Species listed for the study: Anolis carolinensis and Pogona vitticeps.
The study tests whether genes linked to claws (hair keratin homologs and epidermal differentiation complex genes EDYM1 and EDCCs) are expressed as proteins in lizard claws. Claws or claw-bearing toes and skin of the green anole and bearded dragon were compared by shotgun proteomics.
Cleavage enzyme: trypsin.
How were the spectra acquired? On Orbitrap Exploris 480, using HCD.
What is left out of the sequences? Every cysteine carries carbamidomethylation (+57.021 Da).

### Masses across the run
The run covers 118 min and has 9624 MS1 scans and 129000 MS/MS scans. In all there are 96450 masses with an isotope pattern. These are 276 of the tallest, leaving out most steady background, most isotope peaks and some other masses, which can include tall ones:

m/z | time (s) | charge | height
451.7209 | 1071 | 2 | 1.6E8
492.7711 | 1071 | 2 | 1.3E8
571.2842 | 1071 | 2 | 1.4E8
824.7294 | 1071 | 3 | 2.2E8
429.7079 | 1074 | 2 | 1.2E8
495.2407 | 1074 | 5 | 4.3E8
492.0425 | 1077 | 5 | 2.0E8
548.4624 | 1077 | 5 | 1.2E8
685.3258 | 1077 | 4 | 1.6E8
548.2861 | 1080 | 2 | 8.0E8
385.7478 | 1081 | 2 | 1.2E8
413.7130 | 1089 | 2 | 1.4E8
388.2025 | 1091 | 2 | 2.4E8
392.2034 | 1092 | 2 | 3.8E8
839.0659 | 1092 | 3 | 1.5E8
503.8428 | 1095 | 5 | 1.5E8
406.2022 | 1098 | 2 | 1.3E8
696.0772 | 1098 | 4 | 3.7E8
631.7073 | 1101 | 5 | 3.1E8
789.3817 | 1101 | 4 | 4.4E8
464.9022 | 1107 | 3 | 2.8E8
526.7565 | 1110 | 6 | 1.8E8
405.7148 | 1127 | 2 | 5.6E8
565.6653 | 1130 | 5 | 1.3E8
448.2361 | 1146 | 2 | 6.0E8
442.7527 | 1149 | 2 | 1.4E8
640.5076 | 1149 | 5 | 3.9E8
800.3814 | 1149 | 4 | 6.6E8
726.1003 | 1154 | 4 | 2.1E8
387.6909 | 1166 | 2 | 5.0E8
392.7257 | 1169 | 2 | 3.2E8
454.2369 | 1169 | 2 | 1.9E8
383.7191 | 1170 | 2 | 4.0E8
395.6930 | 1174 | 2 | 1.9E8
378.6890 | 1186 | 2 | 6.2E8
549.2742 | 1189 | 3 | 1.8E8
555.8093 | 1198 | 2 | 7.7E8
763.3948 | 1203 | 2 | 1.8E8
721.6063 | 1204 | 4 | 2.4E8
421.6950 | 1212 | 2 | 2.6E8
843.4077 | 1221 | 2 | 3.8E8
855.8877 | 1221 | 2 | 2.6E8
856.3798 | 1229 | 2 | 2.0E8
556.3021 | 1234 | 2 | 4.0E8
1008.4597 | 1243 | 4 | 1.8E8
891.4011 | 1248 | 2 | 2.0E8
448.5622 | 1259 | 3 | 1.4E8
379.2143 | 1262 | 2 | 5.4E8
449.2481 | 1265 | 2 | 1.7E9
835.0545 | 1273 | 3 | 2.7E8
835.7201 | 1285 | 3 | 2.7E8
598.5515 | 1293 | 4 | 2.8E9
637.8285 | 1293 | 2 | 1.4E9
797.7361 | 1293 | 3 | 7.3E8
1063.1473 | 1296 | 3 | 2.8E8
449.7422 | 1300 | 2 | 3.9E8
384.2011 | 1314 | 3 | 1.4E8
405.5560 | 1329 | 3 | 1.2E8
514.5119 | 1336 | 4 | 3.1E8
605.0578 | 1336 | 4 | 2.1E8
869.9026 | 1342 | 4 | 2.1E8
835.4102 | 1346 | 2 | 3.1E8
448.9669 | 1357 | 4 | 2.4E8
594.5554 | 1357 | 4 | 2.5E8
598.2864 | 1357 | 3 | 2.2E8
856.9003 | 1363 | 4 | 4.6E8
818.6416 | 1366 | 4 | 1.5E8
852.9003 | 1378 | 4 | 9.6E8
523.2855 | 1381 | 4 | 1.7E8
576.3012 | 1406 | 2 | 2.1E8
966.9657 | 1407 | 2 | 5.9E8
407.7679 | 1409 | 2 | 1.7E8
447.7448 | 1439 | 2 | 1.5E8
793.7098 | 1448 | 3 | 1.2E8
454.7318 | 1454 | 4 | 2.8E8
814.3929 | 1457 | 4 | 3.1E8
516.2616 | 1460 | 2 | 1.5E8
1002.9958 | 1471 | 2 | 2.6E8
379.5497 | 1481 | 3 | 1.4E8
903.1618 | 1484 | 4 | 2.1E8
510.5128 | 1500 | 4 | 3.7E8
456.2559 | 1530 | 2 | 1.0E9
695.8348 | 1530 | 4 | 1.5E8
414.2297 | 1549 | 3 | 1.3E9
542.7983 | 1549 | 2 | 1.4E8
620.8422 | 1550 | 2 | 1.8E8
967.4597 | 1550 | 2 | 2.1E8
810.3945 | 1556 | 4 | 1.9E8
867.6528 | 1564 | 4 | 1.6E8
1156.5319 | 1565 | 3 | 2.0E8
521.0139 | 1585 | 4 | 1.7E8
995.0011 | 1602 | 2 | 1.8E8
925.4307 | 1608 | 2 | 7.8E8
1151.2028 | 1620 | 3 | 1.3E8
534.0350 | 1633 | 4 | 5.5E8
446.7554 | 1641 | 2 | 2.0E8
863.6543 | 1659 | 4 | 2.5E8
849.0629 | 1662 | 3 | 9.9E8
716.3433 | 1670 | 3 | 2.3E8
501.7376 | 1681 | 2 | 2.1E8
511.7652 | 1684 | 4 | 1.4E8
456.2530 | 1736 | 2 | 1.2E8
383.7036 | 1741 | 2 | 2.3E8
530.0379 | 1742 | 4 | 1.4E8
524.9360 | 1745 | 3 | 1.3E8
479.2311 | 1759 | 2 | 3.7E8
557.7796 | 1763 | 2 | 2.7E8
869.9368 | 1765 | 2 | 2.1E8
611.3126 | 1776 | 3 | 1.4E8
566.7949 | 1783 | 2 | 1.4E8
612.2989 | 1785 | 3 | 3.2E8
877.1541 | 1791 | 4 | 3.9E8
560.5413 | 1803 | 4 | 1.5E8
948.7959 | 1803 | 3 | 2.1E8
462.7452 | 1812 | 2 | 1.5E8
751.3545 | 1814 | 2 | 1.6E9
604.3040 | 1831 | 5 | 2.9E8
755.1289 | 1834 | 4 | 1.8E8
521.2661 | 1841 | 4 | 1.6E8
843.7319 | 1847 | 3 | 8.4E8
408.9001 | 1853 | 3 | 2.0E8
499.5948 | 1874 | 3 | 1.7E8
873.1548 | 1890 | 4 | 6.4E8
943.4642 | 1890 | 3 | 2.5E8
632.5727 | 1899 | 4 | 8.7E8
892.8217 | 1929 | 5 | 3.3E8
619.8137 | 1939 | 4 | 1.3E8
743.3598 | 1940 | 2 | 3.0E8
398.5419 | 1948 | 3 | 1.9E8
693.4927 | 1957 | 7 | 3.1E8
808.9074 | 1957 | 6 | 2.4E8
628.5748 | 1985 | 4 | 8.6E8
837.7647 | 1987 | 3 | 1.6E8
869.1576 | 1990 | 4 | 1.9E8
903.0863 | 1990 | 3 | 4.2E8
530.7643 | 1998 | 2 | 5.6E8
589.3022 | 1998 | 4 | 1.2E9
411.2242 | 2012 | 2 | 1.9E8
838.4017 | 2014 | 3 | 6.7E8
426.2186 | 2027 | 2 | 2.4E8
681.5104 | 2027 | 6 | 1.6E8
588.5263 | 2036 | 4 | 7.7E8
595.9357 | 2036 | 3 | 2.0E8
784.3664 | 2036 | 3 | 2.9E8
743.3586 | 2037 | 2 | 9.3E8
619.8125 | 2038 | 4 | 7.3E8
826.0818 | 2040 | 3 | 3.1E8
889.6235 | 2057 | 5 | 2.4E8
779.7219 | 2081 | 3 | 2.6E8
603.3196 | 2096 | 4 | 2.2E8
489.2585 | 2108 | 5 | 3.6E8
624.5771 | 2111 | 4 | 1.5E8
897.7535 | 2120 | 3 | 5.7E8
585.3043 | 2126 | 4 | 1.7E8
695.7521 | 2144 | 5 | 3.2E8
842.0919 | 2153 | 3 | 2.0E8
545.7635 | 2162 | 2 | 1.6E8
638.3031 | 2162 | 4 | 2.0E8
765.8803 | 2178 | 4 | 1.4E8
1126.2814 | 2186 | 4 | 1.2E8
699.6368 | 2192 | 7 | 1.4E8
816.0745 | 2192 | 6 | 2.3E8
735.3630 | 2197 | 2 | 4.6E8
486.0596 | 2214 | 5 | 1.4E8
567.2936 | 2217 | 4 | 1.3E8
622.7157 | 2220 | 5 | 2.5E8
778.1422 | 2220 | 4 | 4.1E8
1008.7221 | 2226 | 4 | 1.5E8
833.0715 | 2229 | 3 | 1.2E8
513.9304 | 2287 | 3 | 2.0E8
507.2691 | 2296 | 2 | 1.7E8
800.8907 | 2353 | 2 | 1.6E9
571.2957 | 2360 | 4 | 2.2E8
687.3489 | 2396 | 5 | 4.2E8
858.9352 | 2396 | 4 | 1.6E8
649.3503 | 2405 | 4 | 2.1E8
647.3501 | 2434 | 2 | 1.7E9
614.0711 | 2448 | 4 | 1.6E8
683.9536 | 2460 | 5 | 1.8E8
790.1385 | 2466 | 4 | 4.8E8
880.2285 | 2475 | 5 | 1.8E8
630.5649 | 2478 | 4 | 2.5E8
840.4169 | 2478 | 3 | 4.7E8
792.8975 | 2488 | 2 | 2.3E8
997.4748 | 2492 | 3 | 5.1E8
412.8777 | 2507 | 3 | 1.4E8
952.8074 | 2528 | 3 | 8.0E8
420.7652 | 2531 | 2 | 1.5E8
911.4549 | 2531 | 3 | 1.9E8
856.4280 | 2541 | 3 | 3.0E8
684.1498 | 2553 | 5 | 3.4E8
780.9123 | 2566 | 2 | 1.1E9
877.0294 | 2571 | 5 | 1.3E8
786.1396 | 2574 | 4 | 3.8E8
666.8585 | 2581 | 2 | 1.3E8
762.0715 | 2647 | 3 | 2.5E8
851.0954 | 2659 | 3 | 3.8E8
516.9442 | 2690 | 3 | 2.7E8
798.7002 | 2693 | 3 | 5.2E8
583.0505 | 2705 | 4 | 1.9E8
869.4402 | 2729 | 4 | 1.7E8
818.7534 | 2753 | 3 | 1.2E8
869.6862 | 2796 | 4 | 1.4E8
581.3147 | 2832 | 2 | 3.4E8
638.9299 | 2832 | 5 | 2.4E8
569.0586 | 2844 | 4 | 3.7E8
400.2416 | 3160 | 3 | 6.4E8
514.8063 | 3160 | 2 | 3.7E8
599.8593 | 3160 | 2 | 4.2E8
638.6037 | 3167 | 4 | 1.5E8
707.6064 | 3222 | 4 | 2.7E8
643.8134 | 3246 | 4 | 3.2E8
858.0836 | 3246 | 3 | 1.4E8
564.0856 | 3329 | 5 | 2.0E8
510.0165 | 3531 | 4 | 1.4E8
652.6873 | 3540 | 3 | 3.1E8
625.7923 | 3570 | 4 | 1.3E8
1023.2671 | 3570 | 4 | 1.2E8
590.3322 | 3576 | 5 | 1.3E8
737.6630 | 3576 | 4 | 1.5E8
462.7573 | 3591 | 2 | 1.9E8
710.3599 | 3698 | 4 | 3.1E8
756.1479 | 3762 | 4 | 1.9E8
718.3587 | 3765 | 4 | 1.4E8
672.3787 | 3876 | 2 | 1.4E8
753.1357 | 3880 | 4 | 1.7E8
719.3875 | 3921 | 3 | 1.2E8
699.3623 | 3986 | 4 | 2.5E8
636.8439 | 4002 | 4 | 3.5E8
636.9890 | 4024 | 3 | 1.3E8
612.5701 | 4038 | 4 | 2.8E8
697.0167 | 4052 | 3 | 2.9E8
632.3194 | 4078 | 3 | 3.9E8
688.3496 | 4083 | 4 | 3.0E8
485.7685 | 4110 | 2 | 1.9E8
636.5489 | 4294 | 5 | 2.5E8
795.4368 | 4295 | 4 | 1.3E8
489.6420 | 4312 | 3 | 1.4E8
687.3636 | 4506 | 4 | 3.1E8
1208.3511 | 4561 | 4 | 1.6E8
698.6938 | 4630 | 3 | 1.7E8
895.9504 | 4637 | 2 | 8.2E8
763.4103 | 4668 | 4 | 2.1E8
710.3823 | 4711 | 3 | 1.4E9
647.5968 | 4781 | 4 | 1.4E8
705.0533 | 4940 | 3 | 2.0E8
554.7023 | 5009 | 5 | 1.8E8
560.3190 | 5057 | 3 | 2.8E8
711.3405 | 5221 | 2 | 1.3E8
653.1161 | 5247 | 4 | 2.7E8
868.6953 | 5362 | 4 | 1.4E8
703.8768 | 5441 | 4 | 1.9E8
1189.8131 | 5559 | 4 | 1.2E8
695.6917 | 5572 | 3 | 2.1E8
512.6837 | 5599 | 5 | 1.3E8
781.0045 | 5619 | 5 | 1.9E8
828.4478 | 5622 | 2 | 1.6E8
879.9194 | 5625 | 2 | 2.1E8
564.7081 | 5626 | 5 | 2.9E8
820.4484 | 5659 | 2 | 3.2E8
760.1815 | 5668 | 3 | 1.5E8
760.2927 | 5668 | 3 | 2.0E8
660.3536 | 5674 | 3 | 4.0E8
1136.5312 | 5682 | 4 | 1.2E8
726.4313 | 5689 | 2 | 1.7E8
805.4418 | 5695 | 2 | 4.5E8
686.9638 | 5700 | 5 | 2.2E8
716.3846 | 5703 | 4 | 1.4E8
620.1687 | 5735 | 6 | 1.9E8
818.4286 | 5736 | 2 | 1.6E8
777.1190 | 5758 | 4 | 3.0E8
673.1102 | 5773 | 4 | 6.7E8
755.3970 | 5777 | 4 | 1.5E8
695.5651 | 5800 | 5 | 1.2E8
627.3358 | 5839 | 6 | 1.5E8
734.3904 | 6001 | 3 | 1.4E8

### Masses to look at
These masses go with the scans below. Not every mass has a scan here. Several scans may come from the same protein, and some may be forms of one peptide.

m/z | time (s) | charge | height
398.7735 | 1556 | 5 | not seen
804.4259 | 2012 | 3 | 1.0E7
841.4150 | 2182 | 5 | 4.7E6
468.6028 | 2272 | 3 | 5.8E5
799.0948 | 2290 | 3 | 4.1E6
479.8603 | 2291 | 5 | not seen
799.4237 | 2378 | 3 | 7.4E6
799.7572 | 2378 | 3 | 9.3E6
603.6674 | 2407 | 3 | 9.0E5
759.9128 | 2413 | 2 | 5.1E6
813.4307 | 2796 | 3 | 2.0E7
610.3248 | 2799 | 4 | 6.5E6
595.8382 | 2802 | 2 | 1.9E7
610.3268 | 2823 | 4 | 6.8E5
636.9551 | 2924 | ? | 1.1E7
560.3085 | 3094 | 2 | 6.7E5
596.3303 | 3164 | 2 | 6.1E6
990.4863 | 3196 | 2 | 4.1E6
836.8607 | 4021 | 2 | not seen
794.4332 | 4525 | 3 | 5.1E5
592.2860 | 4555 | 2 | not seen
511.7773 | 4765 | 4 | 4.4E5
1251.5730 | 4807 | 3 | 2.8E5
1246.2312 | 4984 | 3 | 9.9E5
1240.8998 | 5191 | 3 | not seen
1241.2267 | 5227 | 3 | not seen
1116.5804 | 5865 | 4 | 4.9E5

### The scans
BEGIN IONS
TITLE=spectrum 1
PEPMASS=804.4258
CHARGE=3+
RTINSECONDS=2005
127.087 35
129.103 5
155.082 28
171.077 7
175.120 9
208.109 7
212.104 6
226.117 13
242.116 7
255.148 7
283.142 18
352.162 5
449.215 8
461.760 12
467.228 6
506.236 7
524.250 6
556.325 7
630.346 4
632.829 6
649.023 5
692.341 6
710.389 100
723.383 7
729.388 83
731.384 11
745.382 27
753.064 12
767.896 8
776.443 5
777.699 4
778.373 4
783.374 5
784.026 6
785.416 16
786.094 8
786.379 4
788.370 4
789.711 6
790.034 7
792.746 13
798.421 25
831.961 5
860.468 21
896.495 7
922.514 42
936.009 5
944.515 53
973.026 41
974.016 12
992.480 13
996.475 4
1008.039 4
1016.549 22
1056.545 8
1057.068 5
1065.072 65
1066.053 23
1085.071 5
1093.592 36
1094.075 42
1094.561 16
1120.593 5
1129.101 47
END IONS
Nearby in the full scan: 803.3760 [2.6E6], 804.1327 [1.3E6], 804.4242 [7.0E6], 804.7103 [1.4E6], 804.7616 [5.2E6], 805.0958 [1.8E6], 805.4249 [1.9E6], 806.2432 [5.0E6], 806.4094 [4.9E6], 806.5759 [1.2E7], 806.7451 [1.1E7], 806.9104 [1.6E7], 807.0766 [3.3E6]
Top hit: GPAGPSGPAGKDGRNGLP(ox)GPVGPAGVR (65%)
Source protein: Collagen alpha-2(I) chain (COL1A2, A0ABM5GML4), if the peptide is right
Annotated peaks: 127.087 [a2], 155.082 [b2], 171.077 [internal P(ox)G], 175.120 [y1], 208.109 [b3-H2O], 226.117 [b3], 242.116 [internal GPS], 255.148 [a4], 283.142 [b4], 449.215 [b6-H2O], 461.760 [y10++], 467.228 [b6], 506.236 [b7-H2O], 524.250 [b7], 556.325 [y6], 692.341 [b9], 710.389 [y15++], 729.388 [y24+++], 745.382 [b17++], 753.064 [y25+++], 785.416 [y26+++], 798.421 [parent-H2O+++], 831.961 [y17++], 860.468 [y18++], 922.514 [y10], 936.009 [y20-NH3++], 944.515 [y20++], 973.026 [y21++], 992.480 [b12], 1008.039 [y22-NH3++], 1016.549 [y22++], 1056.545 [y23-NH3++], 1065.072 [y23++], 1085.071 [y24-NH3++], 1093.592 [y24++], 1120.593 [y25-NH3++], 1129.101 [y25++]

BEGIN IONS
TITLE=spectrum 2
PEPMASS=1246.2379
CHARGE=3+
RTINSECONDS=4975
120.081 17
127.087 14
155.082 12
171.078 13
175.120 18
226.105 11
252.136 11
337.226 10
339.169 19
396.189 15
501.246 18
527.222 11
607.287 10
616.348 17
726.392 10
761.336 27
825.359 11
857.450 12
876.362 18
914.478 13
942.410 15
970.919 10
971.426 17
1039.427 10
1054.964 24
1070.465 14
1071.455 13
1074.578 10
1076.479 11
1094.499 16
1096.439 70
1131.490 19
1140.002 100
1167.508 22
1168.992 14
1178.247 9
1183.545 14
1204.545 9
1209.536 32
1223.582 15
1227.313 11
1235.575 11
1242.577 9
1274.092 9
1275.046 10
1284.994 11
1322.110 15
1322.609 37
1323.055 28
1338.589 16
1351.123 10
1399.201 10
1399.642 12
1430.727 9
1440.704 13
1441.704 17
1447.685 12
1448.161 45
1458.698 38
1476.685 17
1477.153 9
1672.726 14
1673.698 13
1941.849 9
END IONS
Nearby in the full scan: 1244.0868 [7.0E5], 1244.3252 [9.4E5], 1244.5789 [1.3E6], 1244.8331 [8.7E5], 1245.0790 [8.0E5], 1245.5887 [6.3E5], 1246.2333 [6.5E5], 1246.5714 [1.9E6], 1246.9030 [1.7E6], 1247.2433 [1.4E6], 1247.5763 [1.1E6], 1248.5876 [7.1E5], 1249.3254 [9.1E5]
Top hit: GSQGSQGPSGPPGPPGLP(ox)GPAGPNGGGYEIGYDMEYYR (90%)
Source protein: Collagen alpha-2(I) chain (COL1A2, A0ABM5GML4)
Annotated peaks: 127.087 [internal GP-CO], 155.082 [internal GP], 171.078 [internal P(ox)G], 175.120 [y1], 252.136 [internal GPP], 339.169 [internal PSGP], 396.189 [internal P(ox)GPAG], 501.246 [y3], 527.222 [b6-H2O], 761.336 [y5], 825.359 [b10-H2O], 876.362 [y6], 942.410 [y16++], 970.919 [y17++], 971.426 [y17++ 13C], 1039.427 [y7], 1054.964 [y19++], 1076.479 [b13-H2O], 1094.499 [b13], 1096.439 [y8], 1131.490 [y21-NH3++], 1140.002 [y21++], 1209.536 [y9], 1322.110 [y25++], 1322.609 [y25++ 13C], 1338.589 [y10], 1440.704 [b17-H2O], 1441.704 [b17-NH3], 1447.685 [y28++], 1458.698 [b17], 1672.726 [y14]

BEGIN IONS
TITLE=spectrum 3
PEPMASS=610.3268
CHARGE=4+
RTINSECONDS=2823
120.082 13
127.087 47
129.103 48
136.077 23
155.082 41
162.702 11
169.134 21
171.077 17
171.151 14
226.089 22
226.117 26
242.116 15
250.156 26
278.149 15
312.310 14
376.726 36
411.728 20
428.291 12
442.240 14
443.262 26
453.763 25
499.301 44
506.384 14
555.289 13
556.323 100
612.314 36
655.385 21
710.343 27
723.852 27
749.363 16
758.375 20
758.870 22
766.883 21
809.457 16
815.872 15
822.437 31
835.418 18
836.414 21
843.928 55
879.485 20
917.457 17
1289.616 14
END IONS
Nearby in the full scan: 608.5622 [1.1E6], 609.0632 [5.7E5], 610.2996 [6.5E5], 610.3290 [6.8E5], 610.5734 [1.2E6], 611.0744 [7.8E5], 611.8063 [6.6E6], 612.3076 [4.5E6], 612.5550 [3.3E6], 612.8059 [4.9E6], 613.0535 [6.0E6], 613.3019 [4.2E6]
Top hit: not identified

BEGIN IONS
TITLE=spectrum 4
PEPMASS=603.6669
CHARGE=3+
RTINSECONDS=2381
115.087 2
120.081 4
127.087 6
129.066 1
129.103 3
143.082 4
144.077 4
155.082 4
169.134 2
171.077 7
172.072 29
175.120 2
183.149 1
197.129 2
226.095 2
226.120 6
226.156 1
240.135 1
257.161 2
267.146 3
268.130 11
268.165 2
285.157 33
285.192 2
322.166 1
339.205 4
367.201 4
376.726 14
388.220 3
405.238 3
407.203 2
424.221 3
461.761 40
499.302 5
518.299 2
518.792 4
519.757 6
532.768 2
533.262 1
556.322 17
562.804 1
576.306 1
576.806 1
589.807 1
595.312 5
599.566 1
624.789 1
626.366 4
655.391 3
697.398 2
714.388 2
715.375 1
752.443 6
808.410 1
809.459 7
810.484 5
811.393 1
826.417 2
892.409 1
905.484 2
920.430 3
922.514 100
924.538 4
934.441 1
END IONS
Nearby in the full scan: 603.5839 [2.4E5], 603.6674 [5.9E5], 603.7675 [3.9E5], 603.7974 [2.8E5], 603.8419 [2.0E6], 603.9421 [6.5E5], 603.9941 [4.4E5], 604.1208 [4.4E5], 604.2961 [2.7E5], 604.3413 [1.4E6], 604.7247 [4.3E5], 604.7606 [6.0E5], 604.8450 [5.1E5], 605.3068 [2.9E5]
Top hit: not identified

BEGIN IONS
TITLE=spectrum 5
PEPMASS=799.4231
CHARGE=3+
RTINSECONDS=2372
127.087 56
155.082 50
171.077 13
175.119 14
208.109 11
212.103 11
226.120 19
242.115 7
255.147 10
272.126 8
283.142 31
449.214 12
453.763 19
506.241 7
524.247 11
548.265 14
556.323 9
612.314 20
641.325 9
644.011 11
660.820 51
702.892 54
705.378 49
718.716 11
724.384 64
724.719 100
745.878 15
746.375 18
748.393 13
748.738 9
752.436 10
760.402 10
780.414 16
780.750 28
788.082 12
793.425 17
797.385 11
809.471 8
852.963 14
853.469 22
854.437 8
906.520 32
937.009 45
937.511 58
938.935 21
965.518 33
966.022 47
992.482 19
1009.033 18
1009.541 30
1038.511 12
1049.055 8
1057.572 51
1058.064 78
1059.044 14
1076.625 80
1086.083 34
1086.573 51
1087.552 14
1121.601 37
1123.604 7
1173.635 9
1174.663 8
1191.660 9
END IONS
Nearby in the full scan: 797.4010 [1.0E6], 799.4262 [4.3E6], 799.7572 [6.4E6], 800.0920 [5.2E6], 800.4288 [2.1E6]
Top hit: GPAGPSGPAGKDGRN(deam)GLPGPVGPAGVR (99%)
Source protein: Collagen alpha-2(I) chain (COL1A2, A0ABM5GML4)
Annotated peaks: 127.087 [a2], 155.082 [b2], 175.119 [y1], 208.109 [b3-H2O], 226.120 [b3], 242.115 [internal GPS], 255.147 [a4], 283.142 [b4], 449.214 [b6-H2O], 453.763 [y10++], 506.241 [b7-H2O], 524.247 [b7], 556.323 [y6], 660.820 [b15++], 702.892 [y15++], 724.384 [y24+++], 724.719 [y24+++ 13C], 745.878 [b17++], 746.375 [b17++ 13C], 752.436 [y8], 760.402 [y16++], 780.414 [y26+++], 780.750 [y26+++ 13C], 793.425 [parent-H2O+++], 809.471 [y9], 852.963 [y18++], 853.469 [y18++ 13C], 906.520 [y10], 937.009 [y20++], 937.511 [y20++ 13C], 965.518 [y21++], 966.022 [y21++ 13C], 992.482 [b12], 1009.033 [y22++], 1009.541 [y22++ 13C], 1049.055 [y23-NH3++], 1057.572 [y23++], 1058.064 [y23++ 13C], 1076.625 [y12], 1086.083 [y24++], 1121.601 [y25++], 1191.660 [y13]

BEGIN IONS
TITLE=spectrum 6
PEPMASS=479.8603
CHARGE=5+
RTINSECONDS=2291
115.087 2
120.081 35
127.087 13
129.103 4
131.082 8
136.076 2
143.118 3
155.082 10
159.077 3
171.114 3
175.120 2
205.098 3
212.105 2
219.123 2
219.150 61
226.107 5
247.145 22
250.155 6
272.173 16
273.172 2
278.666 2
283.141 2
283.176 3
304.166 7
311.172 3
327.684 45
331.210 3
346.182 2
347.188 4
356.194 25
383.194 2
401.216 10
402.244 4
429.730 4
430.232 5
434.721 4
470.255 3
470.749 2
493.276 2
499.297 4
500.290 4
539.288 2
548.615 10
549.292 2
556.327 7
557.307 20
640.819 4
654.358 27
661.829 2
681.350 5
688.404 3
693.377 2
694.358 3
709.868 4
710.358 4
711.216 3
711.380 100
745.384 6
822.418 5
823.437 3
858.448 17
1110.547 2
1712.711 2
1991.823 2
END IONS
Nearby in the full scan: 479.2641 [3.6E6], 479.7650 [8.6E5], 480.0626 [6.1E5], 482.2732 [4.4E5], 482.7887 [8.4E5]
Relative to scan 5, this peptide measures about 0.98 Da lighter. Shared peaks include that scan's b2, b4, y1 and y6. Moved by the same mass, divided by the ion's charge: that scan's b17++ to 745.384.
Top hit: GPAGPSGPAGKDGRNGLPGPVGPAGVR (90%)
Source protein: Collagen alpha-2(I) chain (COL1A2, A0ABM5GML4)
Annotated peaks: 127.087 [a2], 155.082 [b2], 175.120 [y1], 250.155 [y5++], 278.666 [y6++], 283.141 [b4], 331.210 [y3], 402.244 [y4], 430.232 [b11-H2O++], 499.297 [y5], 539.288 [y6-NH3], 548.615 [b19+++], 556.327 [y6], 745.384 [b17++], 822.418 [b19++]

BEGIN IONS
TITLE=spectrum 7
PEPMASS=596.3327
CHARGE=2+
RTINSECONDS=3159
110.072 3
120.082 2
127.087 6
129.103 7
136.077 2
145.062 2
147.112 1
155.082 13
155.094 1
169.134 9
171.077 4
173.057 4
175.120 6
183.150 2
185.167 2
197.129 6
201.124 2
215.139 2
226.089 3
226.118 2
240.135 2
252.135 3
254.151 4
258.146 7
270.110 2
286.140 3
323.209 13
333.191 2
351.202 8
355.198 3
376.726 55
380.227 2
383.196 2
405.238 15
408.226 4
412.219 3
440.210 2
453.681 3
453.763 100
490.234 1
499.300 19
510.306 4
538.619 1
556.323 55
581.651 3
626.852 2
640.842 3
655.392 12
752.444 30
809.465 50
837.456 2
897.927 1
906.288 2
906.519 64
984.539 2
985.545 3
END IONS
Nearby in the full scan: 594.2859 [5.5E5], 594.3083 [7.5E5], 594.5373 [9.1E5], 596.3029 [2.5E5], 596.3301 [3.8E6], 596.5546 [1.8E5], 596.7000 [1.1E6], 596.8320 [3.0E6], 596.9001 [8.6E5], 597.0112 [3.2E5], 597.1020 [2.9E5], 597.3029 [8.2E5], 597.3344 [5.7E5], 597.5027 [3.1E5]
Compared with scan 5, the neutral mass is about 1204.60 Da lighter. Shared peaks include scan 5's y1, y6, y8, y9, y10 and y10++.
Top hit: N(deam)GLPGPVGPAGVR (98%)
Source protein: Collagen alpha-2(I) chain (COL1A2, A0ABM5GML4)
Annotated peaks: 127.087 [internal PG-CO], 145.062 [a2], 155.082 [internal PG], 169.134 [internal PV-CO], 173.057 [b2], 175.120 [y1], 197.129 [internal PV], 226.118 [internal GPA], 252.135 [internal PGP], 254.151 [internal GPV], 258.146 [a3], 286.140 [b3], 351.202 [internal PGPV], 355.198 [a4], 376.726 [y8++], 383.196 [b4], 405.238 [y9++], 408.226 [internal PGPVG], 453.763 [y10++], 499.300 [y5], 510.306 [y11++], 556.323 [y6], 655.392 [y7], 752.444 [y8], 809.465 [y9], 906.519 [y10]

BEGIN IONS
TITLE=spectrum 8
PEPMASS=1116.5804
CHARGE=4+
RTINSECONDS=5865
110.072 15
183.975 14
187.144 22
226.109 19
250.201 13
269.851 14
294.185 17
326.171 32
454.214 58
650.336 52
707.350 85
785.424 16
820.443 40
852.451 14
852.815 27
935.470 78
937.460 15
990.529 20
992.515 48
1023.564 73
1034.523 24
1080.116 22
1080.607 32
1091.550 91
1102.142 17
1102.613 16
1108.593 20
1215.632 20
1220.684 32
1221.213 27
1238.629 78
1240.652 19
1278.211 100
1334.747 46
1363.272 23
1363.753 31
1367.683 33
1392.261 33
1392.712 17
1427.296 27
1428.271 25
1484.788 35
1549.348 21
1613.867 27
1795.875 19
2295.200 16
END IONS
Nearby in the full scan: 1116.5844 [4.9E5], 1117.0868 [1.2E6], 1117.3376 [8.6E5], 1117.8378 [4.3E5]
Top hit: TIIEYRTDKPSRLPFLDIAPLDIGGADQEFGVDLGPVCFK (90%)
Source protein: Collagen alpha-2(I) chain (COL1A2, A0ABM5GML4)
Annotated peaks: 187.144 [a2], 294.185 [y2], 326.171 [internal PLD], 454.214 [y3], 650.336 [y5], 707.350 [y6], 820.443 [y7], 852.451 [b22+++], 935.470 [y8], 992.515 [b8], 1023.564 [b17++], 1034.523 [y9], 1080.116 [b18++], 1091.550 [y10], 1220.684 [b21++], 1238.629 [y11], 1278.211 [b22++], 1334.747 [b23++], 1363.272 [b24++], 1367.683 [y12], 1427.296 [b26++], 1484.788 [b27++]

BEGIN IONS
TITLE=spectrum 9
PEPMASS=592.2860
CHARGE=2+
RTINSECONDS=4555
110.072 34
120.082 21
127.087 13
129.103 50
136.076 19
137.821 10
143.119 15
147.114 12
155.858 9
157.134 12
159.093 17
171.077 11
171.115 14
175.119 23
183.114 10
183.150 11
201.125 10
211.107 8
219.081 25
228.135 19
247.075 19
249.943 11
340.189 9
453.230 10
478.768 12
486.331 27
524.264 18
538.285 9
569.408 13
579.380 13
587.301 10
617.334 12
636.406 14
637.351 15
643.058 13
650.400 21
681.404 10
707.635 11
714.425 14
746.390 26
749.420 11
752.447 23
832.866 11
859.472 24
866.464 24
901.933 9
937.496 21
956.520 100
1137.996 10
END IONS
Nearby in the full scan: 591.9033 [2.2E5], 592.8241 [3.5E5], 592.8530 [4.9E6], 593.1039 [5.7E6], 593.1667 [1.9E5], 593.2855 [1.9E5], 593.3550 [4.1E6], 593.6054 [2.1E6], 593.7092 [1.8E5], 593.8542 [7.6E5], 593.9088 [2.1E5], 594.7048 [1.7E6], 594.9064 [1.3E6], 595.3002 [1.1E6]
Top hit: DMATQLAFMR (99%)
Source protein: Collagen alpha-2(I) chain (COL1A2, A0ABM5GML4)
Annotated peaks: 120.082 [imm F], 175.119 [y1], 219.081 [a2], 247.075 [b2], 453.230 [y3], 524.264 [y4], 637.351 [y5], 866.464 [y7], 937.496 [y8]

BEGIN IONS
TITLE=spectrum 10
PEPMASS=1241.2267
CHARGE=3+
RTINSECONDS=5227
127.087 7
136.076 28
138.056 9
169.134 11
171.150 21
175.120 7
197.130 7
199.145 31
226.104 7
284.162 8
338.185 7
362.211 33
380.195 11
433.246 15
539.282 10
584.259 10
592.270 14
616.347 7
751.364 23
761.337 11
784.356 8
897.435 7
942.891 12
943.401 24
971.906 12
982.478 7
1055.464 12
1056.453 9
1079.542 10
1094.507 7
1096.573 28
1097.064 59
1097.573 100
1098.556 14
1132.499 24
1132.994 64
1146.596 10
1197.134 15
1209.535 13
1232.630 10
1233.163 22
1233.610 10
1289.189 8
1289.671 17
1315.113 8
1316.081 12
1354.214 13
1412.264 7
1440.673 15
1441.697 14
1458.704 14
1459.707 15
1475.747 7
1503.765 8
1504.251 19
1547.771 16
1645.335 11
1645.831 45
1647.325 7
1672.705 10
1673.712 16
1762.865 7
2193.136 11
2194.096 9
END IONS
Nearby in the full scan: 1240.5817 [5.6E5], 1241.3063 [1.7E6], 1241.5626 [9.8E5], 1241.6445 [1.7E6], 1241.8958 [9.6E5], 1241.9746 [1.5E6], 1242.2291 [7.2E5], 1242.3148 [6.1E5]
Relative to scan 2, the neutral mass is about 15.03 Da lighter. Shared peaks include scan 2's b13, b17, y1, y5, y9 and y14. Shifted by that mass, divided by the ion's charge: scan 2's y21++ to 1132.499.
Top hit: GSQGSQGPSGPPGPPGLPGPAGPN(deam)GGGYEIGYDMEYYR (55%)
Source protein: Collagen alpha-2(I) chain (COL1A2, A0ABM5GML4), if the peptide is right
Annotated peaks: 136.076 [imm Y], 175.120 [y1], 338.185 [y2], 761.337 [y5], 942.891 [y16++], 943.401 [y16++ 13C], 1055.464 [y19++], 1094.507 [b13], 1132.499 [y21++], 1209.535 [y9], 1440.673 [b17-H2O], 1441.697 [b17-NH3], 1458.704 [b17], 1459.707 [b17 13C], 1672.705 [y14], 1673.712 [y14 13C], 1762.865 [b21-H2O]

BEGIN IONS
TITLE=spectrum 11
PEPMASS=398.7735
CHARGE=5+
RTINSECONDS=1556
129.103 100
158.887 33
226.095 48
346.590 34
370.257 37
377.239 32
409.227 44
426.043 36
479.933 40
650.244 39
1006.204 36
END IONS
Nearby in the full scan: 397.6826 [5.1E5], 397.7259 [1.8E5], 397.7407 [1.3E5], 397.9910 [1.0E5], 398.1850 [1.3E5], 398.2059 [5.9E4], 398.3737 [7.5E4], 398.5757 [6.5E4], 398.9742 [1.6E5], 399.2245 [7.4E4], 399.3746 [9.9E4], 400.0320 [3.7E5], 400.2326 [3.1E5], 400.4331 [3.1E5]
Top hit: KVDDSAFWDEFEECGR (60%)
Source protein: E3 ubiquitin-protein ligase Praja-2 isoform X1 (PJA2, A0ABM5FT39), if the peptide is right
Annotated peaks: 650.244 [y5]

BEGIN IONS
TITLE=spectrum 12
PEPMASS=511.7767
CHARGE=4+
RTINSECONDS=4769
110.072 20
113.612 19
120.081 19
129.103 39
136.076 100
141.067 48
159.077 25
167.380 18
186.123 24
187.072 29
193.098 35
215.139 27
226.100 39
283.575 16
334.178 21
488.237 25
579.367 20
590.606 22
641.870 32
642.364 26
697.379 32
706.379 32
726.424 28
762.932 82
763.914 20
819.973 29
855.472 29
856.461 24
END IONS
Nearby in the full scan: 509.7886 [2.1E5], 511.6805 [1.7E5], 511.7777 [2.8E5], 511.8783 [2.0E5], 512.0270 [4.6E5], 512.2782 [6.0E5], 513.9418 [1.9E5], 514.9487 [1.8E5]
Top hit: ADGYLLEGKELEFYLRK (45%); or ADGYILEGKELEFYLRK (45%)
These differ only by I and L, which have the same mass.
Source protein: 40S ribosomal protein S8 (RPS8, A0A6J0SVW8)
Annotated peaks (first sequence): 120.081 [imm F], 129.103 [y1-H2O], 136.076 [imm Y], 159.077 [a2], 186.123 [internal GK], 187.072 [b2], 334.178 [internal GYL], 579.367 [y4], 641.870 [y10++], 697.379 [y11-H2O++], 706.379 [y11++], 726.424 [y5], 762.932 [y12++], 855.472 [y6]

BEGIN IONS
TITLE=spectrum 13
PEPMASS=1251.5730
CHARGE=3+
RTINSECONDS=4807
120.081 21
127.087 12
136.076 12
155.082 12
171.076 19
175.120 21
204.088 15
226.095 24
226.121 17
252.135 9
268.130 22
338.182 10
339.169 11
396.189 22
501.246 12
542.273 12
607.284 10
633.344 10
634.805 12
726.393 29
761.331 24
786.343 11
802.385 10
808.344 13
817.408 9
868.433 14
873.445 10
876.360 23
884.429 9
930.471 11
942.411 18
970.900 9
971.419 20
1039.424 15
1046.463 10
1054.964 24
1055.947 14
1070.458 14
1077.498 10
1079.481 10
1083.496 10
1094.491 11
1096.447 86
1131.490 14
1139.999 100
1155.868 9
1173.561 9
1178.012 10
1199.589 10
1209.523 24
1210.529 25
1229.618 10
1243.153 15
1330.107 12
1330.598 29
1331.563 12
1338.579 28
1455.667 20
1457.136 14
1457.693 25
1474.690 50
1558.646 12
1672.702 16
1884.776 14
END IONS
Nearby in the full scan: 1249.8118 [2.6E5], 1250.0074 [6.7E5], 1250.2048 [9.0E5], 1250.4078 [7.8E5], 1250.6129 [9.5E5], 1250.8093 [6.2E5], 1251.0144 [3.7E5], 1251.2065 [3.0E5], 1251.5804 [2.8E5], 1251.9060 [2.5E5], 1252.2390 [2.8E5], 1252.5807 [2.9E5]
Top hit: GSQGSQGPSGPPGPP(ox)GLP(ox)GPAGPNGGGYEIGYDMEYYR (35%)
Source protein: Collagen alpha-2(I) chain (COL1A2, A0ABM5GML4), if the peptide is right
Annotated peaks: 127.087 [internal GP-CO], 136.076 [imm Y], 155.082 [internal GP], 171.076 [internal P(ox)G], 175.120 [y1], 226.121 [internal GPA], 252.135 [internal GPP], 268.130 [internal GPP(ox)], 338.182 [y2], 339.169 [internal PSGP], 396.189 [internal P(ox)GPAG], 501.246 [y3], 761.331 [y5], 786.343 [b9], 808.344 [y13++], 876.360 [y6], 942.411 [y16++], 970.900 [y17++], 1039.424 [y7], 1054.964 [y19++], 1094.491 [b13], 1096.447 [y8], 1131.490 [y21-NH3++], 1139.999 [y21++], 1209.523 [y9], 1210.529 [y9 13C], 1330.107 [y25++], 1330.598 [y25++ 13C], 1338.579 [y10], 1455.667 [y28++], 1457.693 [b17-NH3], 1474.690 [b17], 1558.646 [y12], 1672.702 [y14]

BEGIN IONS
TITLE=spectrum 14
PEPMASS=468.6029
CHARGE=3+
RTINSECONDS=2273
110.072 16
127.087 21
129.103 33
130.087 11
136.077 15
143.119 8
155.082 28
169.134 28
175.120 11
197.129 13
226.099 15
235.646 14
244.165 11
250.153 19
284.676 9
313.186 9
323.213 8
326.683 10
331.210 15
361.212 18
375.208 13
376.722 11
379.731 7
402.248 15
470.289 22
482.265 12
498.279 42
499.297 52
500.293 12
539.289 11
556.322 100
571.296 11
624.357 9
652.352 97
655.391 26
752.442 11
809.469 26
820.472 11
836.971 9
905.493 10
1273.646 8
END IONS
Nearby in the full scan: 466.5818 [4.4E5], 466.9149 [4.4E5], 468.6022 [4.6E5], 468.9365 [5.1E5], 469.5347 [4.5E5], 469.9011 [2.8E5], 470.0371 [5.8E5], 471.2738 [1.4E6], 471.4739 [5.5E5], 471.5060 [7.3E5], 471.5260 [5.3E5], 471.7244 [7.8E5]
Compared with scan 6, the neutral mass is about 991.48 Da lighter. The peaks in common include that scan's y1, y3, y4, y5, y5++ and y6. Moved by the same mass, divided by the ion's charge: scan 6's b19++ to 326.683 (b7++ here).
Top hit: GRNGLPGPVGPAGVR (99%)
Source protein: Collagen alpha-2(I) chain (COL1A2, A0ABM5GML4)
Annotated peaks: 127.087 [internal PG-CO], 155.082 [internal PG], 169.134 [internal PV-CO], 175.120 [y1], 197.129 [internal PV], 250.153 [y5++], 326.683 [b7++], 331.210 [y3], 375.208 [b8++], 376.722 [y8++], 402.248 [y4], 498.279 [b5], 499.297 [y5], 539.289 [y6-NH3], 556.322 [y6], 624.357 [a7], 652.352 [b7], 655.391 [y7], 752.442 [y8], 809.469 [y9], 905.493 [b10]

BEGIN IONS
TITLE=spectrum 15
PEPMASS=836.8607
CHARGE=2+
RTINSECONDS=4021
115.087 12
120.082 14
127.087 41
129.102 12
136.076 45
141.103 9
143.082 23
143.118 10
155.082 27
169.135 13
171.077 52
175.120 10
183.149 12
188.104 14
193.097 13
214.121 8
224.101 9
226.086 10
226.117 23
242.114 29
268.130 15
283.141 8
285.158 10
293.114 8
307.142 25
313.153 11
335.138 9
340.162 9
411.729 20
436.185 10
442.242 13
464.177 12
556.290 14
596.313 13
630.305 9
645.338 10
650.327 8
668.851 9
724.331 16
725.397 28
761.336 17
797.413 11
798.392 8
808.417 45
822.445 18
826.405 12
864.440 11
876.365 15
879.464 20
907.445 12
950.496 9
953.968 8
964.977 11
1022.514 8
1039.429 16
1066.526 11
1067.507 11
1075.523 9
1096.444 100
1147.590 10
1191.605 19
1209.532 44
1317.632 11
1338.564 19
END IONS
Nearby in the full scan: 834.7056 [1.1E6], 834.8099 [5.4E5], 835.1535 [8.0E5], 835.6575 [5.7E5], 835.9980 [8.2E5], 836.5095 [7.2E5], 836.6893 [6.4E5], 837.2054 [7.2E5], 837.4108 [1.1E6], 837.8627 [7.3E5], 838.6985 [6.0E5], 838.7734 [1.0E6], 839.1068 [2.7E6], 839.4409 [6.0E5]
Against scan 2, the neutral mass is about 2063.99 Da lighter. Recurring here: that scan's y1, y5, y6, y7, y8, y9 and y10.
Top hit: GGGYEIGYDMEYYR (99%)
Source protein: Collagen alpha-2(I) chain (COL1A2, A0ABM5GML4)
Annotated peaks: 136.076 [imm Y], 175.120 [y1], 307.142 [a4], 335.138 [b4], 436.185 [a5], 464.177 [b5], 761.336 [y5], 876.365 [y6], 1039.429 [y7], 1096.444 [y8], 1209.532 [y9], 1338.564 [y10]

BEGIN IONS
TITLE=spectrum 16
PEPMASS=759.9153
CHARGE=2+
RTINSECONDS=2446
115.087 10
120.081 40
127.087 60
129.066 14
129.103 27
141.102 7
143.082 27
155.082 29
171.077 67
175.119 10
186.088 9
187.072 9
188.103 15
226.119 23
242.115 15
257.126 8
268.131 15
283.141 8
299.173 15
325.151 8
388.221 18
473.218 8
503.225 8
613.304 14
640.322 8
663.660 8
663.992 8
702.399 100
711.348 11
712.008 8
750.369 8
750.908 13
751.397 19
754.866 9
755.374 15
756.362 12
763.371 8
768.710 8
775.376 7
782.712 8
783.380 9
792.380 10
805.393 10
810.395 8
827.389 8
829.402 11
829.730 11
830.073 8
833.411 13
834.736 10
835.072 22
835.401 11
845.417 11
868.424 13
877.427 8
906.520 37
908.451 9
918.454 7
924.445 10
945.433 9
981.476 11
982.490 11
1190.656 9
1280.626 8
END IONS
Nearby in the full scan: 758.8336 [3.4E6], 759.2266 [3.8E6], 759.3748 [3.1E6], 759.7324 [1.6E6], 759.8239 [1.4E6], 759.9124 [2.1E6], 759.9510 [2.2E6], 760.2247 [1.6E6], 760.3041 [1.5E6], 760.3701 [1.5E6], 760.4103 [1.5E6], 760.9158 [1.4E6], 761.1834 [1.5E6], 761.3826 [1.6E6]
Compared with scan 7, this peptide measures about 327.17 Da heavier. The peaks in common include scan 7's y1 and y10. Moved by the same mass: scan 7's b3 to 613.304 (b6 here).
Top hit: DGRNGLPGPVGPAGVR (90%)
Source protein: Collagen alpha-2(I) chain (COL1A2, A0ABM5GML4)
Annotated peaks: 175.119 [y1], 226.119 [internal GPA], 283.141 [internal GPAG], 613.304 [b6], 702.399 [y15++], 750.908 [parent-H2O++], 751.397 [parent-NH3++], 906.520 [y10], 1190.656 [y13]

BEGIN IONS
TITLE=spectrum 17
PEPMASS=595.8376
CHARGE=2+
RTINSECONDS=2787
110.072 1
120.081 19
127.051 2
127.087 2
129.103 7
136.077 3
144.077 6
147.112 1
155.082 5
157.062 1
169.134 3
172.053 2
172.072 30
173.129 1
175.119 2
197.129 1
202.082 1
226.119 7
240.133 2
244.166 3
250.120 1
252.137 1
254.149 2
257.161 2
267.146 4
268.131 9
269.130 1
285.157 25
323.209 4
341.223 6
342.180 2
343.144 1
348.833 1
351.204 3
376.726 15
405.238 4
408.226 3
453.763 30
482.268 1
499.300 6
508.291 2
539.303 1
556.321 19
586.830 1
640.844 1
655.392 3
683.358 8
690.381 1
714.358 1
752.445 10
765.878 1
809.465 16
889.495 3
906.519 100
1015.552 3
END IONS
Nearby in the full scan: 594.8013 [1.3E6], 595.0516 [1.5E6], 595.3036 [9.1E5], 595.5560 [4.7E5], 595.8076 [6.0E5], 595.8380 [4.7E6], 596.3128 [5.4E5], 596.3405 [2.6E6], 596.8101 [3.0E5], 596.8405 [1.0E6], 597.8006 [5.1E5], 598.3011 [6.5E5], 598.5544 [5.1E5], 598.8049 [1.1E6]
Relative to scan 7, the neutral mass is about 0.99 Da lighter. The peaks in common include scan 7's y6, y7, y8, y8++, y9, y9++, y10 and y10++. Moved by the same mass: scan 7's b2 to 172.072, b3 to 285.157.
Top hit: NGLPGPVGPAGVR (99%)
Source protein: Collagen alpha-2(I) chain (COL1A2, A0ABM5GML4)
Annotated peaks: 127.087 [internal PG-CO], 144.077 [a2], 155.082 [internal PG], 169.134 [internal PV-CO], 172.072 [b2], 175.119 [y1], 197.129 [internal PV], 226.119 [internal GPA], 252.137 [internal PGP], 254.149 [internal GPV], 257.161 [a3], 267.146 [b3-H2O], 268.131 [b3-NH3], 285.157 [b3], 351.204 [internal PGPV], 376.726 [y8++], 405.238 [y9++], 408.226 [internal PGPVG], 453.763 [y10++], 499.300 [y5], 556.321 [y6], 586.830 [parent-H2O++], 655.392 [y7], 752.445 [y8], 809.465 [y9], 889.495 [y10-NH3], 906.519 [y10]

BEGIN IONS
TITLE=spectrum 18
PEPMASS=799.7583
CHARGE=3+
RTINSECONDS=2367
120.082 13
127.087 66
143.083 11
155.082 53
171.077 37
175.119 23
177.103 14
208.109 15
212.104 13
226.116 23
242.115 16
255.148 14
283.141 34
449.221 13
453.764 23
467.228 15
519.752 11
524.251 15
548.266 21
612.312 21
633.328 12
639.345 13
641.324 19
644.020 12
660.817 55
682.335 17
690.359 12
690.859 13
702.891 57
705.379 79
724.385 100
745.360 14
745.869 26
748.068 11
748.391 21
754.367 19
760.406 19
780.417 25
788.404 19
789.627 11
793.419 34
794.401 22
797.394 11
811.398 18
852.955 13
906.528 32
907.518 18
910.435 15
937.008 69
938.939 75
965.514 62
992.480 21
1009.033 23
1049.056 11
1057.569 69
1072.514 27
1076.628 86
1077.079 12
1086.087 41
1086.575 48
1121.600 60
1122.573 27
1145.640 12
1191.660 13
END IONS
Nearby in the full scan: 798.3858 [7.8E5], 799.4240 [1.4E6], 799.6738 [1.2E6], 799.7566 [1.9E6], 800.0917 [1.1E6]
Top hit: GPAGPSGPAGKDGRN(deam)GLPGPVGPAGVR isolated at M+1 (50%)
Source protein: Collagen alpha-2(I) chain (COL1A2, A0ABM5GML4), if the peptide is right
Annotated peaks: 127.087 [a2], 155.082 [b2], 175.119 [y1], 208.109 [b3-H2O], 226.116 [b3], 242.115 [internal GPS], 255.148 [a4], 283.141 [b4], 449.221 [b6-H2O], 453.764 [y10++], 467.228 [b6], 524.251 [b7], 660.817 [b15++], 702.891 [y15++], 724.385 [y24+++], 745.869 [b17++], 748.068 [y25+++], 760.406 [y16++], 780.417 [y26+++], 793.419 [parent-H2O+++], 794.401 [b18++], 852.955 [y18++], 906.528 [y10], 937.008 [y20++], 965.514 [y21++], 992.480 [b12], 1009.033 [y22++], 1049.056 [y23-NH3++], 1057.569 [y23++], 1076.628 [y12], 1077.079 [y24-H2O++], 1086.087 [y24++], 1121.600 [y25++], 1191.660 [y13]

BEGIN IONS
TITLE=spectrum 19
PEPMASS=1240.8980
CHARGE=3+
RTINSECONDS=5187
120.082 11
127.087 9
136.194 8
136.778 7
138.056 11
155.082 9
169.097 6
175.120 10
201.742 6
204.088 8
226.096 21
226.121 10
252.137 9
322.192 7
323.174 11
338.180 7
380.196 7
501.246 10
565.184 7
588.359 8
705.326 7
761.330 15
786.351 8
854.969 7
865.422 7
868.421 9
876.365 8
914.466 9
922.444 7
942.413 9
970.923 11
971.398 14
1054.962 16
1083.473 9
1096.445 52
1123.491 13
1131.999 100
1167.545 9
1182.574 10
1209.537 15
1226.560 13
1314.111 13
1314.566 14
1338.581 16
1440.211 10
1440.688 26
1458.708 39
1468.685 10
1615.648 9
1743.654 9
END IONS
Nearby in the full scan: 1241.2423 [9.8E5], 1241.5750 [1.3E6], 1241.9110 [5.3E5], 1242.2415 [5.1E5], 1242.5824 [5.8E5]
Against scan 2, the neutral mass is about 16.02 Da lighter. The peaks in common include that scan's y5, y6, y8, y9, y10, y16++, y17++ and y19++. Shifted by that mass, divided by the ion's charge: scan 2's y21++ to 1131.999, y25++ to 1314.111.
Top hit: GSQGSQGPSGPPGPPGLPGPAGPNGGGYEIGYDMEYYR (90%)
Source protein: Collagen alpha-2(I) chain (COL1A2, A0ABM5GML4)
Annotated peaks: 127.087 [internal GP-CO], 155.082 [internal GP], 169.097 [internal PA], 175.120 [y1], 226.121 [internal GPA], 252.137 [internal GPP], 323.174 [internal PGPA], 338.180 [y2], 380.196 [internal PGPAG], 501.246 [y3], 761.330 [y5], 786.351 [b9], 876.365 [y6], 942.413 [y16++], 970.923 [y17++], 1054.962 [y19++], 1083.473 [y20++], 1096.445 [y8], 1123.491 [y21-NH3++], 1131.999 [y21++], 1209.537 [y9], 1314.111 [y25++], 1338.581 [y10], 1440.688 [b17-H2O], 1458.708 [b17], 1615.648 [y13]

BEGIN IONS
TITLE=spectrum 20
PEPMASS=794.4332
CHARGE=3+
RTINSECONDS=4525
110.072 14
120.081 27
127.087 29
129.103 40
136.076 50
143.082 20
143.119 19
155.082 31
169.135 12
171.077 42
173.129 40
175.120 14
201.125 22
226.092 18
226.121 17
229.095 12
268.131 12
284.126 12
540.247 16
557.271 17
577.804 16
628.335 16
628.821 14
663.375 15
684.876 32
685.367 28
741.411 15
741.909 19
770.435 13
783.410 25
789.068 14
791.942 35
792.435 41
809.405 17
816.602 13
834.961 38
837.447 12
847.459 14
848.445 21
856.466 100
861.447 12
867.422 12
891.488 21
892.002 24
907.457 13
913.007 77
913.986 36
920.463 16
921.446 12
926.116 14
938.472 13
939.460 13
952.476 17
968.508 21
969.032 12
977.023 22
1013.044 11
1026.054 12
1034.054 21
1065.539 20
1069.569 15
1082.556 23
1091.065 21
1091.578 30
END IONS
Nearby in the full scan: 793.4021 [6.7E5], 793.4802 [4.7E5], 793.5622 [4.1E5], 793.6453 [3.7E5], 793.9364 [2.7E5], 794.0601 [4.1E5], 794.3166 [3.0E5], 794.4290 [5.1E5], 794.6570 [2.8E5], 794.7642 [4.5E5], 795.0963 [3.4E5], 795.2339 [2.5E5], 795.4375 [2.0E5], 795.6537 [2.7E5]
Top hit: SLNNQIETLLTPEGSRK(carb)NPAR (60%)
Source protein: Collagen alpha-2(I) chain (COL1A2, A0ABM5GML4), if the peptide is right
Annotated peaks: 173.129 [a2], 175.120 [y1], 201.125 [b2], 284.126 [internal PEG], 540.247 [b5-NH3], 557.271 [b5], 577.804 [y10++], 628.335 [y11++], 684.876 [y12++], 741.411 [y13++], 741.909 [y13++ 13C], 791.942 [y14++], 847.459 [y15-H2O++], 856.466 [y15++], 913.007 [y16++], 968.508 [y17-NH3++], 977.023 [y17++], 1034.054 [y18++], 1082.556 [y19-NH3++], 1091.065 [y19++]

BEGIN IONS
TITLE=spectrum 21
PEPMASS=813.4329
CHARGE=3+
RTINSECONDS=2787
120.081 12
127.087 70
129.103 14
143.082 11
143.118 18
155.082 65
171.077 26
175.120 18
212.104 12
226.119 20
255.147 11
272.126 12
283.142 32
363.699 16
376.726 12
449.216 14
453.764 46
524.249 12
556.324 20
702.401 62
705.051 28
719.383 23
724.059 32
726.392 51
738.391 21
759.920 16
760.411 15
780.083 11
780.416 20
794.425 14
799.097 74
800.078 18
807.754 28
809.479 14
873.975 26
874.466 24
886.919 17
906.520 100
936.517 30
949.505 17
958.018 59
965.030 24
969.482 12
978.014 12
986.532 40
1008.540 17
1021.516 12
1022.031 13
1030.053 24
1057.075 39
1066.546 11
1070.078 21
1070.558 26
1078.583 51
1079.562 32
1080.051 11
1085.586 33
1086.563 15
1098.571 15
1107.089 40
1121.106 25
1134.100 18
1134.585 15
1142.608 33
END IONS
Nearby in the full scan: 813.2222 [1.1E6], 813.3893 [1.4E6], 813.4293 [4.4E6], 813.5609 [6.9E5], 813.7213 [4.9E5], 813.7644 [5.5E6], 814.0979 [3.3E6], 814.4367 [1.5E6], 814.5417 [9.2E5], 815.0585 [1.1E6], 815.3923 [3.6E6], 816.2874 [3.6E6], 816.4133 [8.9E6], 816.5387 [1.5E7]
Against scan 6, this peptide measures about 43.01 Da heavier. Recurring here: scan 6's b2, b4, y1 and y6.
Top hit: GPAGPSGPAGK(carb)DGRNGLPGPVGPAGVR (90%)
Source protein: Collagen alpha-2(I) chain (COL1A2, A0ABM5GML4)
Annotated peaks: 127.087 [a2], 155.082 [b2], 175.120 [y1], 226.119 [b3], 255.147 [a4], 283.142 [b4], 376.726 [y8++], 449.216 [b6-H2O], 453.764 [y10++], 524.249 [b7], 556.324 [y6], 702.401 [y15++], 738.391 [y24+++], 759.920 [y16++], 794.425 [y26+++], 807.754 [parent-NH3+++], 873.975 [y18++], 906.520 [y10], 949.505 [y20-NH3++], 958.018 [y20++], 978.014 [y21-NH3++], 986.532 [y21++], 1030.053 [y22++], 1078.583 [y23++], 1098.571 [y24-NH3++], 1107.089 [y24++], 1134.100 [y25-NH3++], 1142.608 [y25++]

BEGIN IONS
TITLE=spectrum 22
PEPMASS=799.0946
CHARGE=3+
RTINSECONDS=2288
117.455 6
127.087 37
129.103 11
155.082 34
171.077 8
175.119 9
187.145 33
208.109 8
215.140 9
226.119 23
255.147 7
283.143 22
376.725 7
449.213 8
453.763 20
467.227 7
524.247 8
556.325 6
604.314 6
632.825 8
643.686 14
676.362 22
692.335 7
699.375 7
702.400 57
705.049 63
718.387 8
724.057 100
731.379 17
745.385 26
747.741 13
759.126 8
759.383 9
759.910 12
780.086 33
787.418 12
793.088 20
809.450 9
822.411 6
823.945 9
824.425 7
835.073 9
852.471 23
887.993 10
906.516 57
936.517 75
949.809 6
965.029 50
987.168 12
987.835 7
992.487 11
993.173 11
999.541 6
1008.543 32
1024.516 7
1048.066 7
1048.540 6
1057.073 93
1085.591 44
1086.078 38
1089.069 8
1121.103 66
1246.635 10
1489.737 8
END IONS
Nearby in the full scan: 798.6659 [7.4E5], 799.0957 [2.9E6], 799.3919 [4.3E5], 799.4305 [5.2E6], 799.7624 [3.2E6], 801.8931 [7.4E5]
Same neutral mass as scan 6, in a different charge state and at about the same time. The peaks in common include scan 6's b2, b4, b17++, b19++, y1 and y6.
Top hit: GPAGPSGPAGKDGRNGLPGPVGPAGVR (99%)
Source protein: Collagen alpha-2(I) chain (COL1A2, A0ABM5GML4)
Annotated peaks: 127.087 [a2], 155.082 [b2], 175.119 [y1], 208.109 [b3-H2O], 226.119 [b3], 255.147 [a4], 283.143 [b4], 376.725 [y8++], 449.213 [b6-H2O], 453.763 [y10++], 467.227 [b6], 524.247 [b7], 556.325 [y6], 692.335 [b9], 702.400 [y15++], 724.057 [y24+++], 745.385 [b17++], 747.741 [y25+++], 759.910 [y16++], 780.086 [y26+++], 793.088 [parent-H2O+++], 809.450 [y9], 822.411 [b19++], 823.945 [y17++], 852.471 [y18++], 887.993 [y19++], 906.516 [y10], 936.517 [y20++], 965.029 [y21++], 992.487 [b12], 999.541 [y22-H2O++], 1008.543 [y22++], 1024.516 [b24-NH3++], 1048.066 [y23-H2O++], 1048.540 [y23-NH3++], 1057.073 [y23++], 1085.591 [y24++], 1121.103 [y25++], 1489.737 [b17]

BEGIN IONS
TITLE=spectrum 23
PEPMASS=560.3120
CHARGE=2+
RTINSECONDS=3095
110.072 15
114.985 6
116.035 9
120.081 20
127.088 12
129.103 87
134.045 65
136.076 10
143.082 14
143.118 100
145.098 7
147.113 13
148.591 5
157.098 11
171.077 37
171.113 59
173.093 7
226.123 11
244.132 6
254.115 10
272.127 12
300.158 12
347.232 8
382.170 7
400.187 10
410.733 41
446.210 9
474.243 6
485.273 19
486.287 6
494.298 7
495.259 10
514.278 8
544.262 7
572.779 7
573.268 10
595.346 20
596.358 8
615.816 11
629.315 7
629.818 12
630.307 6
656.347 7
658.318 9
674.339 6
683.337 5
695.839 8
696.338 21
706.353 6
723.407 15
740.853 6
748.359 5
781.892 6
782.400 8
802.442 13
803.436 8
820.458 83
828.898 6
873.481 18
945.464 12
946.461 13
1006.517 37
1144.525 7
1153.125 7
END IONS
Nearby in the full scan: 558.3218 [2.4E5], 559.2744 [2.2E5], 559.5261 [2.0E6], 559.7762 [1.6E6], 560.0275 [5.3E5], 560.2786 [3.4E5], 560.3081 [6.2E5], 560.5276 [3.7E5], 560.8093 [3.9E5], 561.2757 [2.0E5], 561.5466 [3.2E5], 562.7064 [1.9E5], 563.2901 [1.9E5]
Top hit: IGEPQTFSLK (99%)
Source protein: Integrin beta (ITGB1, A0ABM5GN32)
Annotated peaks: 120.081 [imm F], 129.103 [y1-H2O], 143.118 [a2], 147.113 [y1], 171.113 [b2], 300.158 [b3], 347.232 [y3], 410.733 [y7++], 494.298 [y4], 495.259 [y9-NH3++], 595.346 [y5], 723.407 [y6], 802.442 [y7-H2O], 803.436 [y7-NH3], 820.458 [y7], 1006.517 [y9]

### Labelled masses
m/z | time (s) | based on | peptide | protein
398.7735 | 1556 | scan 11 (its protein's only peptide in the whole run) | KVDDSAFWDEFEECGR (uncertain) | PJA2, if the peptide is right (rests on one peptide)
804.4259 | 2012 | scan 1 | GPAGPSGPAGKDGRNGLP(ox)GPVGPAGVR (uncertain) | COL1A2, if the peptide is right
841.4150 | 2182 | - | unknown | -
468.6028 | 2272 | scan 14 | GRNGLPGPVGPAGVR | COL1A2
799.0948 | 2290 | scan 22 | GPAGPSGPAGKDGRNGLPGPVGPAGVR | COL1A2
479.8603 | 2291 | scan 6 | GPAGPSGPAGKDGRNGLPGPVGPAGVR | COL1A2
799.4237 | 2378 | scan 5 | GPAGPSGPAGKDGRN(deam)GLPGPVGPAGVR | COL1A2
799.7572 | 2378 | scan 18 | GPAGPSGPAGKDGRN(deam)GLPGPVGPAGVR isolated at M+1 (uncertain) | COL1A2, if the peptide is right
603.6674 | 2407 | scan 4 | unknown | -
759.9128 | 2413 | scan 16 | DGRNGLPGPVGPAGVR | COL1A2
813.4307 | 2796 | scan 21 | GPAGPSGPAGK(carb)DGRNGLPGPVGPAGVR | COL1A2
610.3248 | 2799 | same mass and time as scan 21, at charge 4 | GPAGPSGPAGK(carb)DGRNGLPGPVGPAGVR | COL1A2
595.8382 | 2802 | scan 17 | NGLPGPVGPAGVR | COL1A2
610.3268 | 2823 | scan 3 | unknown | -
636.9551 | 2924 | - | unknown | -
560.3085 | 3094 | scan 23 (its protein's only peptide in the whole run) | IGEPQTFSLK | ITGB1 (rests on one peptide)
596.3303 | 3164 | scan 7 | N(deam)GLPGPVGPAGVR | COL1A2
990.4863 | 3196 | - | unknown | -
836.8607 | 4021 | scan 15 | GGGYEIGYDMEYYR | COL1A2
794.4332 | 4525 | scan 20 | SLNNQIETLLTPEGSRK(carb)NPAR (uncertain) | COL1A2, if the peptide is right
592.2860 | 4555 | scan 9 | DMATQLAFMR | COL1A2
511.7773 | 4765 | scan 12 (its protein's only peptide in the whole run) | ADGYLLEGKELEFYLRK (I or L uncertain) | RPS8 (rests on one peptide)
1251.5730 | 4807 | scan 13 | GSQGSQGPSGPPGPP(ox)GLP(ox)GPAGPNGGGYEIGYDMEYYR (only a guess) | COL1A2, if the peptide is right
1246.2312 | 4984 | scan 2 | GSQGSQGPSGPPGPPGLP(ox)GPAGPNGGGYEIGYDMEYYR | COL1A2
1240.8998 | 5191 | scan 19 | GSQGSQGPSGPPGPPGLPGPAGPNGGGYEIGYDMEYYR | COL1A2
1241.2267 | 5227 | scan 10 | GSQGSQGPSGPPGPPGLPGPAGPN(deam)GGGYEIGYDMEYYR (uncertain) | COL1A2, if the peptide is right
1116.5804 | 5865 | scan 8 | TIIEYRTDKPSRLPFLDIAPLDIGGADQEFGVDLGPVCFK | COL1A2

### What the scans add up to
- Scans 2, 5, 6, 7, 8, 9, 14, 15, 16, 17, 19, 21 and 22: 8 peptides of Collagen alpha-2(I) chain (COL1A2, A0ABM5GML4). These scans cover residues 1035-1099, 1228-1237 and 1306-1345 of its 1345 residues. Scans 1, 10, 13, 18 and 20 may belong here too.